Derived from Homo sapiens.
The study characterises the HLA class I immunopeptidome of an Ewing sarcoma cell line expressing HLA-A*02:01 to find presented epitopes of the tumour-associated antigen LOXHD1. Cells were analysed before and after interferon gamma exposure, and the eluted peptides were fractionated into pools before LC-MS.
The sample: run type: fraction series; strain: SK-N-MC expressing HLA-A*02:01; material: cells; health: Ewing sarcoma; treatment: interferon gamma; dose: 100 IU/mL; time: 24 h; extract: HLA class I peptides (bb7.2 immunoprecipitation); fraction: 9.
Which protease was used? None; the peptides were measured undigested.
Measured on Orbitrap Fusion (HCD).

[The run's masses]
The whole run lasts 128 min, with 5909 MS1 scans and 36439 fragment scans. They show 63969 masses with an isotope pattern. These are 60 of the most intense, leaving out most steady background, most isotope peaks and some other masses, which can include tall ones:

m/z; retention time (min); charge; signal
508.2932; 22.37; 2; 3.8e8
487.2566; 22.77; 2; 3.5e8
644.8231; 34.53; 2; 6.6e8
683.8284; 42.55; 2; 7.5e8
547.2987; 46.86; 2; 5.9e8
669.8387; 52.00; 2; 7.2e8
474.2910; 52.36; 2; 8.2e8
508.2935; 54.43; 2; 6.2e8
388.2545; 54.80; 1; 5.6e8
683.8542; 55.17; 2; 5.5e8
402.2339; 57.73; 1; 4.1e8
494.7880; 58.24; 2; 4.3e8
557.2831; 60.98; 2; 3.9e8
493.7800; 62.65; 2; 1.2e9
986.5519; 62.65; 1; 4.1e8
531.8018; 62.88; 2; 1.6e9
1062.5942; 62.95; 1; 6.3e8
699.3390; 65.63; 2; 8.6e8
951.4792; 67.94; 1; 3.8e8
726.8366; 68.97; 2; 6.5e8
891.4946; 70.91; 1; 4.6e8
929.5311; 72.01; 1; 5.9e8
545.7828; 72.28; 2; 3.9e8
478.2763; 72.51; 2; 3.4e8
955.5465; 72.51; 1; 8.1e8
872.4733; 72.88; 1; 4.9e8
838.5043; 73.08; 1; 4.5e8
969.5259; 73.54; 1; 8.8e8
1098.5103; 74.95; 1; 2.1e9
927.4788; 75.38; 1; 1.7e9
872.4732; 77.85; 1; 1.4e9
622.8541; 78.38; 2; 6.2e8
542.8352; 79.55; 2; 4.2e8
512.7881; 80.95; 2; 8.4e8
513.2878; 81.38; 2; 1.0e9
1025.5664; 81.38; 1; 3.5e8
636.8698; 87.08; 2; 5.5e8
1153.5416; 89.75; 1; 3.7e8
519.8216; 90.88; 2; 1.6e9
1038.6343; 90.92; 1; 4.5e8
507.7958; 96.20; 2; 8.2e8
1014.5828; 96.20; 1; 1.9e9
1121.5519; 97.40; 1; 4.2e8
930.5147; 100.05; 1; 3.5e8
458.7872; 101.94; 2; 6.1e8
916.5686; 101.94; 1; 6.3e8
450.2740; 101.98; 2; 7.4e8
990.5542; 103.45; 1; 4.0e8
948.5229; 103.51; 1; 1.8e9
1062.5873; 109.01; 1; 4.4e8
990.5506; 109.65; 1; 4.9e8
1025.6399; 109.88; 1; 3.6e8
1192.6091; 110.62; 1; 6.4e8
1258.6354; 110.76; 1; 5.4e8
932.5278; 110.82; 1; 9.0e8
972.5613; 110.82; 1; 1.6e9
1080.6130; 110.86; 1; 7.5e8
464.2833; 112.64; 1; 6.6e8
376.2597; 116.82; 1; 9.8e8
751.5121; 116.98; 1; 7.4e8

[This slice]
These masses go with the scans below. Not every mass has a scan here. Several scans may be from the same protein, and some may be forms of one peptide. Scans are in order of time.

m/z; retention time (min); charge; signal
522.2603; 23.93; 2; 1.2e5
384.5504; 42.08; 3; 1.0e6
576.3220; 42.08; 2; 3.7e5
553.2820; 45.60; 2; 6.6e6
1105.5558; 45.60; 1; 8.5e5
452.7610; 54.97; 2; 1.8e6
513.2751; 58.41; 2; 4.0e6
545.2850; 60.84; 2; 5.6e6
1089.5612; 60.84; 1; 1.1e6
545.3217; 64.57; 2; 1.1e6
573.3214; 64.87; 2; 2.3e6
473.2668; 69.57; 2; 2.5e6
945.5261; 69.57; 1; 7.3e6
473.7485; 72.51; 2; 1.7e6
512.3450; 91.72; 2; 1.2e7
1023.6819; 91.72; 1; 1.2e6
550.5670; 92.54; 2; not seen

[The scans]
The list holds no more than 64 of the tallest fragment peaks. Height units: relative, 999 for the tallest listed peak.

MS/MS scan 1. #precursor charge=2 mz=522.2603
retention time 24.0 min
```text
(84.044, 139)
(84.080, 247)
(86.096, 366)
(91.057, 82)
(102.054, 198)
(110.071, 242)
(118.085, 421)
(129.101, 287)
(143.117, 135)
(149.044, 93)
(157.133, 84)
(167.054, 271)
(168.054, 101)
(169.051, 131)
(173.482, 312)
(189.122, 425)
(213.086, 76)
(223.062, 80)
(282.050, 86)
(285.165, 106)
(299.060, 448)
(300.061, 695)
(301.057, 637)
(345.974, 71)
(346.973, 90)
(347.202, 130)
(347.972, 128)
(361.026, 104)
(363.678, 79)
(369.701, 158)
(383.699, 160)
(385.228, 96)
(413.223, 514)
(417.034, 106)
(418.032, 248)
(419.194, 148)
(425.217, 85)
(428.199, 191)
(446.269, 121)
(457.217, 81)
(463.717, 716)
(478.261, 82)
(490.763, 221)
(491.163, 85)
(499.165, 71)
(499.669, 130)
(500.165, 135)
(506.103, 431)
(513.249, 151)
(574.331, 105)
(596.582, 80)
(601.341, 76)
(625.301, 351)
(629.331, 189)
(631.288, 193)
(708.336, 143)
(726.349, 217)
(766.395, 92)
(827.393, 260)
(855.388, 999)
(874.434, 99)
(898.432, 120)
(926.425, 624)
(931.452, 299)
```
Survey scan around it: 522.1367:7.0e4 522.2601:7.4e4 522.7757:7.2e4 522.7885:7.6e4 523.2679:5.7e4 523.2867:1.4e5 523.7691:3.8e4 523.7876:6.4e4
Sequences that fit:
* RQQPDTEAV (99%)
Source protein: Methylosome subunit pICln (CLNS1A, P54105)
Peak identities: 84.044 is imm(E-H2O), 102.054 is imm(E), 118.085 is y1, 189.122 is y2, 285.165 is b2, 363.678 is b6 2+, 385.228 is a3, 413.223 is b3, 419.194 is b7-H2O 2+, 428.199 is b7 2+, 463.717 is b8 2+, 513.249 is prec-H2O 2+, 625.301 is b5, 631.288 is y6, 708.336 is b6-H2O, 726.349 is b6, 827.393 is a7, 855.388 is b7, 898.432 is a8, 926.425 is b8

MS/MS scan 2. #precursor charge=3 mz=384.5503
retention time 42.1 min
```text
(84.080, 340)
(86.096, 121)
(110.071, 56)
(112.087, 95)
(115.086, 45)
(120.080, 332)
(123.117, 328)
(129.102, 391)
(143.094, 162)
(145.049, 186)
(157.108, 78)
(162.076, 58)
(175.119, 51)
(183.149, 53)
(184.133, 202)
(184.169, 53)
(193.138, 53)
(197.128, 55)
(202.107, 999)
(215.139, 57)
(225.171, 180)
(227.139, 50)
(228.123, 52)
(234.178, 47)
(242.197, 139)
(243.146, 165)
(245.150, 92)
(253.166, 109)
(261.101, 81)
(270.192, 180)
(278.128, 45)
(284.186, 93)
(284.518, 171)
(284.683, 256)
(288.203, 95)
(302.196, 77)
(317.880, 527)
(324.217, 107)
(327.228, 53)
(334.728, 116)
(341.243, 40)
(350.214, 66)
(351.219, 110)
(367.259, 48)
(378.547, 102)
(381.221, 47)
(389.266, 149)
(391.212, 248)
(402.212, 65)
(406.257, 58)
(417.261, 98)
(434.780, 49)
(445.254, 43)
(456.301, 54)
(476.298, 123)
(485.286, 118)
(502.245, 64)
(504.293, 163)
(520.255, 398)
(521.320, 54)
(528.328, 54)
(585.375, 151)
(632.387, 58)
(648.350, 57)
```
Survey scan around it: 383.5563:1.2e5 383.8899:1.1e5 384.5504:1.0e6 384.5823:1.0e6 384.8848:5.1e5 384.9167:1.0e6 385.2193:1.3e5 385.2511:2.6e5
Sequences that fit:
* RLFSKELRC (99%)
Source protein: Transcription initiation factor TFIID subunit 13 (TAF13, Q15543)
Peak identities: 84.080 is imm(K-NH3), 86.096 is imm(L/I), 112.087 is imm(R-NH3), 120.080 is imm(F), 242.197 is a2, 253.166 is b2-NH3, 261.101 is y2-NH3, 270.192 is b2, 278.128 is y2, 378.547 is prec-H2O 3+, 381.221 is b6 2+, 389.266 is a3, 391.212 is y3, 417.261 is b3, 476.298 is a4, 502.245 is y4-H2O, 504.293 is b4, 520.255 is y4, 632.387 is b5, 648.350 is y5

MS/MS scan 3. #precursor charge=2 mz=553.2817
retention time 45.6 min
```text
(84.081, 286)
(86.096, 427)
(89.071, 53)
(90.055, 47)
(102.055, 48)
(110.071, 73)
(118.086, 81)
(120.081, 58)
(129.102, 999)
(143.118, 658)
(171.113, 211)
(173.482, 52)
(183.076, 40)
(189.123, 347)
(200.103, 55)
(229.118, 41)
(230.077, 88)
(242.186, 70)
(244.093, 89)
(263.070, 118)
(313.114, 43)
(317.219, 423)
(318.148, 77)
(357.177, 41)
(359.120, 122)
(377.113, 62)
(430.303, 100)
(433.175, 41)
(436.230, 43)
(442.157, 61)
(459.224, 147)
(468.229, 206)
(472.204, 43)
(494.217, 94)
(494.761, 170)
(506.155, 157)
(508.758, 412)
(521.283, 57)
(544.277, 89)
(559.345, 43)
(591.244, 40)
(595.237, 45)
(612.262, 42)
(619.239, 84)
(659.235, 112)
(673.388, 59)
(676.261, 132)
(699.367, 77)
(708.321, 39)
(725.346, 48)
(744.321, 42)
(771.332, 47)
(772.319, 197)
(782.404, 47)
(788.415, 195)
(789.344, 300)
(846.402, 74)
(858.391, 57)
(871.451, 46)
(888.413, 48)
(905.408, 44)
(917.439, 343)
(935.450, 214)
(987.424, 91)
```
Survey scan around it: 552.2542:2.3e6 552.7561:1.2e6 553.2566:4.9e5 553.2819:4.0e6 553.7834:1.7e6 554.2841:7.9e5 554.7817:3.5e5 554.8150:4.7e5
Sequences that fit:
* GLM[Oxidation]DNEIKVA (99%)
Source protein: Tumor necrosis factor receptor superfamily member 10B (TNFRSF10B, O14763)
Peak identities: 84.081 is imm(K-NH3), 86.096 is imm(L/I), 90.055 is y1, 102.055 is imm(E), 143.118 is a2, 171.113 is b2, 189.123 is y2, 230.077 is int DN, 242.186 is int IK, 244.093 is int NE, 263.070 is int M[Oxidation]D, 317.219 is y3, 318.148 is b3, 357.177 is int NEI, 359.120 is int DNE, 377.113 is int M[Oxidation]DN, 430.303 is y4, 433.175 is b4, 436.230 is y8-CH4SO 2+, 459.224 is b8 2+, 468.229 is y8 2+, 472.204 is int DNEI, 506.155 is int M[Oxidation]DNE, 508.758 is b9 2+, 521.283 is prec-CH4SO 2+, 544.277 is prec-H2O 2+, 559.345 is y5, 612.262 is b6-CH4SO, 659.235 is b6-NH3, 673.388 is y6, 676.261 is b6, 725.346 is b7-CH4SO, 771.332 is b7-H2O, 772.319 is b7-NH3, 788.415 is y7, 789.344 is b7, 871.451 is y8-CH4SO, 917.439 is b8, 935.450 is y8

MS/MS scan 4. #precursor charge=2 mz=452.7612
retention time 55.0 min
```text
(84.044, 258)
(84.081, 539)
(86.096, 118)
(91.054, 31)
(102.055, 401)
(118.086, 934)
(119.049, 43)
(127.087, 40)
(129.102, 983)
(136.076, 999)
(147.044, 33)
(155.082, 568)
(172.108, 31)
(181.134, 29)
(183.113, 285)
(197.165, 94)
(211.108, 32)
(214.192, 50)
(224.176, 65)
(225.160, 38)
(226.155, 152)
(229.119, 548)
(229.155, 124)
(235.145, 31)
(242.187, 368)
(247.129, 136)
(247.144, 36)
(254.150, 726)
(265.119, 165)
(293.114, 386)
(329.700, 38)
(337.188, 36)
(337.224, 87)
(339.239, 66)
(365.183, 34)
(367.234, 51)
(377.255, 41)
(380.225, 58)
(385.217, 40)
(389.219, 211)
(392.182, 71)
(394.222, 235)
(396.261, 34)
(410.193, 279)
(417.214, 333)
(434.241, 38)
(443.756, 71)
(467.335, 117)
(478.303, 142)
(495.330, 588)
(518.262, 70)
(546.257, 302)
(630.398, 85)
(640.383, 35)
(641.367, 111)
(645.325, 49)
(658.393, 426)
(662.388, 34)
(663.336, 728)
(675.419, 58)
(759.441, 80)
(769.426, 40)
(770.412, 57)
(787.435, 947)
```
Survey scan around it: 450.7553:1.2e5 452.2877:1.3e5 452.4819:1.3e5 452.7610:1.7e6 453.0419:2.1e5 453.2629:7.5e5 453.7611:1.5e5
Sequences that fit:
* KLPGVYEV (99%)
Source protein: Intermembrane lipid transfer protein VPS13B (VPS13B, Q7Z7G8)
Peak identities: 84.044 is imm(E-H2O), 84.081 is imm(K-NH3), 86.096 is imm(L/I), 102.055 is imm(E), 118.086 is y1, 127.087 is int PG-CO, 136.076 is imm(Y), 155.082 is int PG, 214.192 is a2, 224.176 is b2-H2O, 225.160 is b2-NH3, 229.119 is y2-H2O, 242.187 is b2, 247.129 is y2, 254.150 is int PGV, 265.119 is int YE-CO, 293.114 is int YE, 329.700 is b6 2+, 339.239 is b3, 367.234 is int LPGV, 385.217 is b7-H2O 2+, 392.182 is y3-H2O, 394.222 is b7 2+, 396.261 is b4, 410.193 is y3, 417.214 is int PGVY, 443.756 is prec-H2O 2+, 467.335 is a5, 478.303 is b5-NH3, 495.330 is b5, 546.257 is int PGVYE, 630.398 is a6, 640.383 is b6-H2O, 641.367 is b6-NH3, 645.325 is y6-H2O, 658.393 is b6, 663.336 is y6, 759.441 is a7, 769.426 is b7-H2O, 770.412 is b7-NH3, 787.435 is b7

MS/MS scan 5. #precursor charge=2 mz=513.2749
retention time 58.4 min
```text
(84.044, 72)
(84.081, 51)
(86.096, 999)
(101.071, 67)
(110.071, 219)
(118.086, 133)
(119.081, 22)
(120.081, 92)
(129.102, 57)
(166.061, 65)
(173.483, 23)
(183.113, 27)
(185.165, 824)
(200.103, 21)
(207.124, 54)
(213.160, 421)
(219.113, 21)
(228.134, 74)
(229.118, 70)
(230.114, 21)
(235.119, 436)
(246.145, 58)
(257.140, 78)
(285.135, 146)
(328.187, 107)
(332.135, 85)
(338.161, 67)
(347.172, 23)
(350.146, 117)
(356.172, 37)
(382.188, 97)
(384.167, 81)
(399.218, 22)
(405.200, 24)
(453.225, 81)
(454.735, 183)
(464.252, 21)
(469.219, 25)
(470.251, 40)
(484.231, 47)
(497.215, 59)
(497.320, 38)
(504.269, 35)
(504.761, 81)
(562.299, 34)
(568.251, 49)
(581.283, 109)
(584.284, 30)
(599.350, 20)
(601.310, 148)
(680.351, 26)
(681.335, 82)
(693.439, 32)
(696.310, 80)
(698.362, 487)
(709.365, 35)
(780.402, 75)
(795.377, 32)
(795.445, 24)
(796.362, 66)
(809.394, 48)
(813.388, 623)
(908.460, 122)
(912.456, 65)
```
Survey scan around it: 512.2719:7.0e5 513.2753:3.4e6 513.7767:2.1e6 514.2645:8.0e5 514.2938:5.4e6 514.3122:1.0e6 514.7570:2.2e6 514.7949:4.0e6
Sequences that fit:
* LVDPHFAQV (99%)
Source protein: Intermembrane lipid transfer protein VPS13B (VPS13B, Q7Z7G8)
Peak identities: 84.044 is imm(Q-NH3), 86.096 is imm(L/I), 101.071 is imm(Q), 110.071 is imm(H), 118.086 is y1, 120.081 is imm(F), 185.165 is a2, 200.103 is int AQ, 207.124 is int PH-CO, 213.160 is b2, 219.113 is int FA, 228.134 is y2-H2O, 229.118 is y2-NH3, 235.119 is int PH, 246.145 is y2, 257.140 is int HF-CO, 285.135 is int HF, 328.187 is b3, 347.172 is int FAQ, 350.146 is int DPH, 356.172 is int HFA, 382.188 is int PHF, 453.225 is int PHFA, 454.735 is b8 2+, 464.252 is y4, 484.231 is int HFAQ, 497.215 is int DPHF, 504.269 is prec-H2O 2+, 504.761 is prec-NH3 2+, 562.299 is b5, 581.283 is int PHFAQ, 584.284 is y5-NH3, 601.310 is y5, 681.335 is y6-NH3, 698.362 is y6, 709.365 is b6, 780.402 is b7, 795.377 is y7-H2O, 796.362 is y7-NH3, 813.388 is y7, 908.460 is b8, 912.456 is y8

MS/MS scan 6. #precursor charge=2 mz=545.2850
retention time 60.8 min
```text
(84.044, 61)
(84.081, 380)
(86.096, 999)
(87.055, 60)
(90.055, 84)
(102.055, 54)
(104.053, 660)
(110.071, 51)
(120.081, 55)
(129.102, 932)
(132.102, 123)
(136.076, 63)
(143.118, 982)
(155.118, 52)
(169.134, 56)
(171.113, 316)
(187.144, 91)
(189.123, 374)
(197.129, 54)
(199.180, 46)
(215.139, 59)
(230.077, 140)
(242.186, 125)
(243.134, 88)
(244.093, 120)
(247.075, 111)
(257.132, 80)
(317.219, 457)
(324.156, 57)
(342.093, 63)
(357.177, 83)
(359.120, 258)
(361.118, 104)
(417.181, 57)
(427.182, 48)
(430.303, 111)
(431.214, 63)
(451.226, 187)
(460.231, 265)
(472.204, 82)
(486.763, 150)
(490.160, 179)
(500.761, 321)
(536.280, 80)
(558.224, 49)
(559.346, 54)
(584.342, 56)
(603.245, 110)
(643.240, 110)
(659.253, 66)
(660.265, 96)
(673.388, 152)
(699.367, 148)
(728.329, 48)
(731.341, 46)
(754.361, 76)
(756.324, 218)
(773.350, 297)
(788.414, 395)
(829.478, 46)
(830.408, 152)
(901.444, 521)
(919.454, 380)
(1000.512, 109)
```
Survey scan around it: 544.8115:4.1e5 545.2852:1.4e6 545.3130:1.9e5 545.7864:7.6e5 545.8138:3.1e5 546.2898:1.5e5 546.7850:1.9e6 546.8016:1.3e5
Against scan 3, this peptide measures about 15.99 Da lighter. Recurring here: scan 3's b2, y1, y2, y3, y4, y5, y6 and y7. Moved by the same mass, divided by the ion's charge: that scan's b4 to 417.181, b6 to 660.265, b7 to 773.350, b8 to 901.444, b8 2+ to 451.226.
Sequences that fit:
* GLMDNEIKVA (99%)
Source protein: Tumor necrosis factor receptor superfamily member 10B (TNFRSF10B, O14763)
Peak identities: 84.044 is imm(E-H2O), 84.081 is imm(K-NH3), 86.096 is imm(L/I), 87.055 is imm(N), 90.055 is y1, 102.055 is imm(E), 104.053 is imm(M), 143.118 is a2, 171.113 is b2, 189.123 is y2, 215.139 is int EI-CO, 230.077 is int DN, 242.186 is int IK, 243.134 is int EI, 244.093 is int NE, 247.075 is int MD, 317.219 is y3, 357.177 is int NEI, 359.120 is int DNE, 361.118 is int MDN, 417.181 is b4, 430.303 is y4, 451.226 is b8 2+, 460.231 is y8 2+, 472.204 is int DNEI, 490.160 is int MDNE, 500.761 is b9 2+, 536.280 is prec-H2O 2+, 559.346 is y5, 643.240 is b6-NH3, 660.265 is b6, 673.388 is y6, 756.324 is b7-NH3, 773.350 is b7, 788.414 is y7, 901.444 is b8, 919.454 is y8, 1000.512 is b9

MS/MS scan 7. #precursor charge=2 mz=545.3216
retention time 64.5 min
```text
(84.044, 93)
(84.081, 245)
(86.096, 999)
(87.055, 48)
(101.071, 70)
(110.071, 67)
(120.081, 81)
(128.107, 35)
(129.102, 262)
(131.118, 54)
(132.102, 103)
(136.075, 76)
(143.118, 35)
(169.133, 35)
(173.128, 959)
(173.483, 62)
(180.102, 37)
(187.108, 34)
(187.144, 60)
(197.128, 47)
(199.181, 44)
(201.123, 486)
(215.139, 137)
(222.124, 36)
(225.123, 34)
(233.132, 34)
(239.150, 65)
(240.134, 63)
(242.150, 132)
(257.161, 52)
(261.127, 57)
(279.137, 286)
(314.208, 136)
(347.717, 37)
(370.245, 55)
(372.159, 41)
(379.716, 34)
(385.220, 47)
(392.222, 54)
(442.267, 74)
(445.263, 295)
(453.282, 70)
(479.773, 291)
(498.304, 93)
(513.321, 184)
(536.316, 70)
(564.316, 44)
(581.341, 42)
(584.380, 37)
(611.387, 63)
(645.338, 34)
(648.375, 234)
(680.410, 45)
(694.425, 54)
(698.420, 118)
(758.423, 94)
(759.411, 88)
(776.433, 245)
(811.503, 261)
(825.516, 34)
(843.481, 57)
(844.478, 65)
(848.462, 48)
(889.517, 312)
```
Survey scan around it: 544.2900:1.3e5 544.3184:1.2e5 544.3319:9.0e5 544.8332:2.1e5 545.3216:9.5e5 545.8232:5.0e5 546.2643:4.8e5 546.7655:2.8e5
Sequences that fit:
* SLLQKQIM[Oxidation]L (99%)
Source protein: Intermembrane lipid transfer protein VPS13B (VPS13B, Q7Z7G8)
Peak identities: 84.044 is imm(Q-NH3), 84.081 is imm(K-NH3), 86.096 is imm(L/I), 101.071 is imm(Q), 132.102 is y1, 173.128 is a2, 201.123 is b2, 215.139 is y2-CH4SO, 242.150 is int LQ, 257.161 is int QK, 261.127 is y2-H2O, 279.137 is y2, 314.208 is b3, 370.245 is int LQK, 385.220 is int QKQ, 392.222 is y3, 442.267 is b4, 445.263 is y7 2+, 479.773 is b8 2+, 498.304 is int LQKQ, 513.321 is prec-CH4SO 2+, 536.316 is prec-H2O 2+, 584.380 is y5-CH4SO, 648.375 is y5, 680.410 is b6-H2O, 698.420 is b6, 759.411 is y6-NH3, 776.433 is y6, 811.503 is b7, 825.516 is y7-CH4SO, 889.517 is y7

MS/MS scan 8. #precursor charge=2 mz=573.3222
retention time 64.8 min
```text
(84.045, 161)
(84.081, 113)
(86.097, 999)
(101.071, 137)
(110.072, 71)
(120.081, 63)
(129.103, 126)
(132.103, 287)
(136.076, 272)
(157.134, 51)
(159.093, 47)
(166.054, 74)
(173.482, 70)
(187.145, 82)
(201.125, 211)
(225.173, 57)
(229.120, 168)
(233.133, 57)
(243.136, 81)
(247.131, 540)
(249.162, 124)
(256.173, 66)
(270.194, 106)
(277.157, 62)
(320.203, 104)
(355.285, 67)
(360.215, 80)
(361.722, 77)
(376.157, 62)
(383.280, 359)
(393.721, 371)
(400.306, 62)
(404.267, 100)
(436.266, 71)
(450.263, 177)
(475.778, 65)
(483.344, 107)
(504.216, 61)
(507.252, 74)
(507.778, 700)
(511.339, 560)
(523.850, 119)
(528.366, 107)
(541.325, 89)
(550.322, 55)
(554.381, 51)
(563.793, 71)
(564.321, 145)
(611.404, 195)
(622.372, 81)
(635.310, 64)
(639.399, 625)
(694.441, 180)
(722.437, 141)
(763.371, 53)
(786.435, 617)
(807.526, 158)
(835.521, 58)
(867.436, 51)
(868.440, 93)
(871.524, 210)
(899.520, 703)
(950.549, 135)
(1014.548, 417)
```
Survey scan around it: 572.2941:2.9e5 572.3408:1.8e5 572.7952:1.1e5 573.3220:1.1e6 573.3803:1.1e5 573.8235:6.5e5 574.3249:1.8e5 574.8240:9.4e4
Sequences that fit:
* RLLQQM[Oxidation]IDI (99%)
Source protein: Spermatogenesis-associated protein 13 (SPATA13, Q96N96) (or a close relative)
Peak identities: 84.045 is imm(Q-NH3), 86.097 is imm(L/I), 101.071 is imm(Q), 132.103 is y1, 229.120 is y2-H2O, 247.131 is y2, 256.173 is b4 2+, 270.194 is b2, 320.203 is b5 2+, 355.285 is a3, 360.215 is y3, 376.157 is int M[Oxidation]ID, 383.280 is b3, 393.721 is b6 2+, 450.263 is b7 2+, 483.344 is a4, 504.216 is int QM[Oxidation]ID, 507.252 is y4, 507.778 is b8 2+, 511.339 is b4, 541.325 is prec-CH4SO 2+, 564.321 is prec-H2O 2+, 611.404 is a5, 622.372 is b5-NH3, 635.310 is y5, 639.399 is b5, 722.437 is b6-CH4SO, 763.371 is y6, 786.435 is b6, 835.521 is b7-CH4SO, 871.524 is a7, 899.520 is b7, 950.549 is b8-CH4SO, 1014.548 is b8

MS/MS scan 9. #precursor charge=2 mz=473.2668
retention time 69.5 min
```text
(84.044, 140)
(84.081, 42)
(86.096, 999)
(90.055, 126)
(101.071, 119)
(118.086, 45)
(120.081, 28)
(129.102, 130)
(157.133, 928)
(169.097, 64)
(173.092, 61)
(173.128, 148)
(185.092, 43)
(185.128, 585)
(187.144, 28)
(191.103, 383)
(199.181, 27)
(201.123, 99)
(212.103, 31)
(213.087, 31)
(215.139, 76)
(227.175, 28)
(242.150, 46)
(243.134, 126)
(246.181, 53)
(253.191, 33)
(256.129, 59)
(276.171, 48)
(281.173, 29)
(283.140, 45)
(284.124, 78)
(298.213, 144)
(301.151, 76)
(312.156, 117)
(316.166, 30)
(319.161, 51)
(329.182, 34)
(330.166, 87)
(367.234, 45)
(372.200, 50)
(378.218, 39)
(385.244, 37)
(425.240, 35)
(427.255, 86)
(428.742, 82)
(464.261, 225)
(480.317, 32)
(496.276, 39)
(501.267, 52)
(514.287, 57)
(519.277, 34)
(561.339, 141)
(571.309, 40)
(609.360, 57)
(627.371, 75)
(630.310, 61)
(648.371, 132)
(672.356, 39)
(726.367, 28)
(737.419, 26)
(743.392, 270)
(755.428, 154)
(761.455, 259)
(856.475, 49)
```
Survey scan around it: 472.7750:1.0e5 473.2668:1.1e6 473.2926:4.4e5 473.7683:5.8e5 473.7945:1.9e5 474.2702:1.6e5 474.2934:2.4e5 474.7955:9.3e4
Sequences that fit:
* AILESLQTA (99%)
Source protein: EPM2A-interacting protein 1 (EPM2AIP1, Q7L775)
Peak identities: 84.044 is imm(E-H2O), 86.096 is imm(L/I), 90.055 is y1, 101.071 is imm(Q), 157.133 is a2, 173.092 is y2-H2O, 173.128 is int SL-CO, 185.128 is b2, 191.103 is y2, 199.181 is int IL-CO, 201.123 is int SL, 215.139 is int LE-CO, 227.175 is int IL, 242.150 is int LQ, 243.134 is int LE, 298.213 is b3, 301.151 is y3-H2O, 312.156 is int LES-H2O, 319.161 is y3, 329.182 is int SLQ, 330.166 is int LES, 427.255 is b4, 464.261 is prec-H2O 2+, 496.276 is b5-H2O, 501.267 is y5-H2O, 514.287 is b5, 519.277 is y5, 609.360 is b6-H2O, 627.371 is b6, 630.310 is y6-H2O, 737.419 is b7-H2O, 743.392 is y7-H2O, 755.428 is b7, 856.475 is b8

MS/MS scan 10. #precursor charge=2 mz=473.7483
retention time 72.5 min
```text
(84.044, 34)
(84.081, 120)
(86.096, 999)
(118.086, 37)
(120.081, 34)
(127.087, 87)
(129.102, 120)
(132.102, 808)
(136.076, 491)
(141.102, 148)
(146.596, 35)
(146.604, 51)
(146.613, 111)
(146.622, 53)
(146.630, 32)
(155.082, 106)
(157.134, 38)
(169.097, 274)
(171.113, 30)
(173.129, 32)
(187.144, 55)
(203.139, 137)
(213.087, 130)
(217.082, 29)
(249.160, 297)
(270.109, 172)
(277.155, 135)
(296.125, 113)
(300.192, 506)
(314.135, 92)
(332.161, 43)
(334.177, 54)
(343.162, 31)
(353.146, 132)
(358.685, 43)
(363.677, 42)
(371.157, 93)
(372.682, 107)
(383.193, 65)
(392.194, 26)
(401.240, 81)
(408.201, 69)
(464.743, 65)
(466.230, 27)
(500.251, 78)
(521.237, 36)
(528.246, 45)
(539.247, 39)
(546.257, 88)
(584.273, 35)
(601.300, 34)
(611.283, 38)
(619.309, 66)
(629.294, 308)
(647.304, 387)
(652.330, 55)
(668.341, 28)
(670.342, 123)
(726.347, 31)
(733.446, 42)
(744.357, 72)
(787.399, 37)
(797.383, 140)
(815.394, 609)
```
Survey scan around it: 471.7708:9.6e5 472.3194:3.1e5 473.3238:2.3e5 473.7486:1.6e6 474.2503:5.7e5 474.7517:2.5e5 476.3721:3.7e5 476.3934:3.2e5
Sequences that fit:
* YLGPDTPAL (75%)
* YIGPDTPAL (20%)
The sequence fits with Ile and with Leu.
Source protein: Atrophin-1 (ATN1, P54259) (or a close relative)
Peak identities for the leading candidate: 86.096 is imm(L/I), 127.087 is int GP-CO, 132.102 is y1, 136.076 is imm(Y), 141.102 is int PA-CO, 155.082 is int GP, 169.097 is int PA, 171.113 is int LG, 203.139 is y2, 213.087 is int PD, 217.082 is int DT, 249.160 is a2, 270.109 is int GPD, 277.155 is b2, 296.125 is int PDT-H2O, 300.192 is y3, 314.135 is int PDT, 334.177 is b3, 371.157 is int GPDT, 383.193 is int LGPD, 401.240 is y4, 464.743 is prec-H2O 2+, 528.246 is b5-H2O, 546.257 is b5, 619.309 is a6, 629.294 is b6-H2O, 647.304 is b6, 652.330 is y7-H2O, 670.342 is y7, 726.347 is b7-H2O, 744.357 is b7, 787.399 is a8, 797.383 is b8-H2O, 815.394 is b8

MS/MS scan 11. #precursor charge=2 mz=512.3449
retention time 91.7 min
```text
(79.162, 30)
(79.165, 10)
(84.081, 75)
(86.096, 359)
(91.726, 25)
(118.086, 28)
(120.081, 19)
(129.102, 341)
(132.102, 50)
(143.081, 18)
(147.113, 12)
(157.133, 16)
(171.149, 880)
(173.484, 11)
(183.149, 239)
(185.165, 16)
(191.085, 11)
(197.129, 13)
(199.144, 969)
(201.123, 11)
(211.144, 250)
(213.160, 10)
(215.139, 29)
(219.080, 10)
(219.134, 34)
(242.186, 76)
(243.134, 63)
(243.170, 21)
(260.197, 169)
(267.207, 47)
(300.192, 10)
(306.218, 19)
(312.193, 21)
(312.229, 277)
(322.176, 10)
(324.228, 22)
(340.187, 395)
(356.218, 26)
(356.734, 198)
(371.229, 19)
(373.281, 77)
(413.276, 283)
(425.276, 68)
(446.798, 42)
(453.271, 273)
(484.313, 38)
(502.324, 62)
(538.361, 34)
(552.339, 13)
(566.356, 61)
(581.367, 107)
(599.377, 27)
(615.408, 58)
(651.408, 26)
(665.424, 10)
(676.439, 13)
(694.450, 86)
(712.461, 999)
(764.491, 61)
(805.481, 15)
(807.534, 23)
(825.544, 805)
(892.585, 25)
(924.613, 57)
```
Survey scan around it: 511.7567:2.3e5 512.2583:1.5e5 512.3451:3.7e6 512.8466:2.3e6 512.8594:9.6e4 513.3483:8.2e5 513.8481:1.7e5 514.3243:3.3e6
Sequences that fit:
* VVLPLELKL (99%)
Source protein: F-box only protein 7 (FBXO7, Q9Y3I1)
Peak identities: 84.081 is imm(K-NH3), 86.096 is imm(L/I), 132.102 is y1, 171.149 is a2, 183.149 is int LP-CO, 185.165 is int VL-CO, 199.144 is b2, 211.144 is int LP, 213.160 is int VL, 215.139 is int LE-CO, 242.186 is y2-H2O, 243.134 is int LE, 243.170 is y2-NH3, 260.197 is y2, 312.229 is b3, 322.176 is int PLE-H2O, 324.228 is int LPL, 340.187 is int PLE, 356.218 is int LEL, 356.734 is y6 2+, 371.229 is int ELK, 373.281 is y3, 413.276 is y7 2+, 446.798 is b8 2+, 453.271 is int LPLE, 484.313 is y4-H2O, 502.324 is y4, 581.367 is int PLELK, 615.408 is y5, 651.408 is b6, 694.450 is y6-H2O, 712.461 is y6, 764.491 is b7, 807.534 is y7-H2O, 825.544 is y7, 892.585 is b8, 924.613 is y8

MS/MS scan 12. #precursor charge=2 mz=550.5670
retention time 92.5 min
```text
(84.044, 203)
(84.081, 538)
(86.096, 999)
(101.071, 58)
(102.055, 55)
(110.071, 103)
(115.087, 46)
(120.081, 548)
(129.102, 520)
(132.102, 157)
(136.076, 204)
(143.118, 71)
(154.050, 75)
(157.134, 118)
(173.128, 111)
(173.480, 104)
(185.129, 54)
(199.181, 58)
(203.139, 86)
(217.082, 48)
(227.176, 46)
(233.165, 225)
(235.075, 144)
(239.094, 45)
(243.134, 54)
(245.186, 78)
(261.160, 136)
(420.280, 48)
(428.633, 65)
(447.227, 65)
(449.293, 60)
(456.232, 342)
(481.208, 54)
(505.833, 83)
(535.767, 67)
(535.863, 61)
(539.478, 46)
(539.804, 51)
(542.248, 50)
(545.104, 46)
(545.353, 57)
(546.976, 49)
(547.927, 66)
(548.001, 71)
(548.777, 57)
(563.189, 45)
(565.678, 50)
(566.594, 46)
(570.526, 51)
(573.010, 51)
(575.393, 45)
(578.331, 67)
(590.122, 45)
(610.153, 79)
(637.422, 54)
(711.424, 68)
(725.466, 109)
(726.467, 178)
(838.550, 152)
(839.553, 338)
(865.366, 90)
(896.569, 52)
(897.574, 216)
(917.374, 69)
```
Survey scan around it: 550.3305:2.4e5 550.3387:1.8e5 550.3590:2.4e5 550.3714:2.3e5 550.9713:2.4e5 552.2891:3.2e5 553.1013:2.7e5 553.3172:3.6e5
Sequences that fit: not identified

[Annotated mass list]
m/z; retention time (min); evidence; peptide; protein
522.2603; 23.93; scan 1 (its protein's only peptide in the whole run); RQQPDTEAV; CLNS1A (rests on one peptide)
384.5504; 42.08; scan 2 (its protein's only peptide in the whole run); RLFSKELRC; TAF13 (rests on one peptide)
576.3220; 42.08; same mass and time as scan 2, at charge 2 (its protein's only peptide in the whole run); RLFSKELRC; TAF13 (rests on one peptide)
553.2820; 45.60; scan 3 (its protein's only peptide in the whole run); GLM[Oxidation]DNEIKVA; TNFRSF10B (rests on one peptide)
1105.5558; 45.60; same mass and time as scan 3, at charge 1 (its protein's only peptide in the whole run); GLM[Oxidation]DNEIKVA; TNFRSF10B (rests on one peptide)
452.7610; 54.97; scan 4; KLPGVYEV; VPS13B
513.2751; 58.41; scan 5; LVDPHFAQV; VPS13B
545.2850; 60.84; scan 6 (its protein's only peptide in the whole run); GLMDNEIKVA; TNFRSF10B (rests on one peptide)
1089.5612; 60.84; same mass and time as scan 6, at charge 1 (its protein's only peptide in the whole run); GLMDNEIKVA; TNFRSF10B (rests on one peptide)
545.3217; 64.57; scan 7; SLLQKQIM[Oxidation]L; VPS13B
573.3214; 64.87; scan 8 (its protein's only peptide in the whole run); RLLQQM[Oxidation]IDI; SPATA13 (or a close relative) (rests on one peptide)
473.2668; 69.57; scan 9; AILESLQTA; EPM2AIP1
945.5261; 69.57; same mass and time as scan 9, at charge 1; AILESLQTA; EPM2AIP1
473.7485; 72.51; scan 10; YLGPDTPAL (I or L uncertain); ATN1 (or a close relative)
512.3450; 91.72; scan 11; VVLPLELKL; FBXO7
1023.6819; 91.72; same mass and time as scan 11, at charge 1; VVLPLELKL; FBXO7
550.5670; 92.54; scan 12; unknown; -

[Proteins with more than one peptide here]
- Scans 4, 5 and 7: 3 peptides of Intermembrane lipid transfer protein VPS13B (VPS13B, Q7Z7G8). These scans cover residues 2317-2324, 3178-3186 and 3996-4004 of its 4022 residues.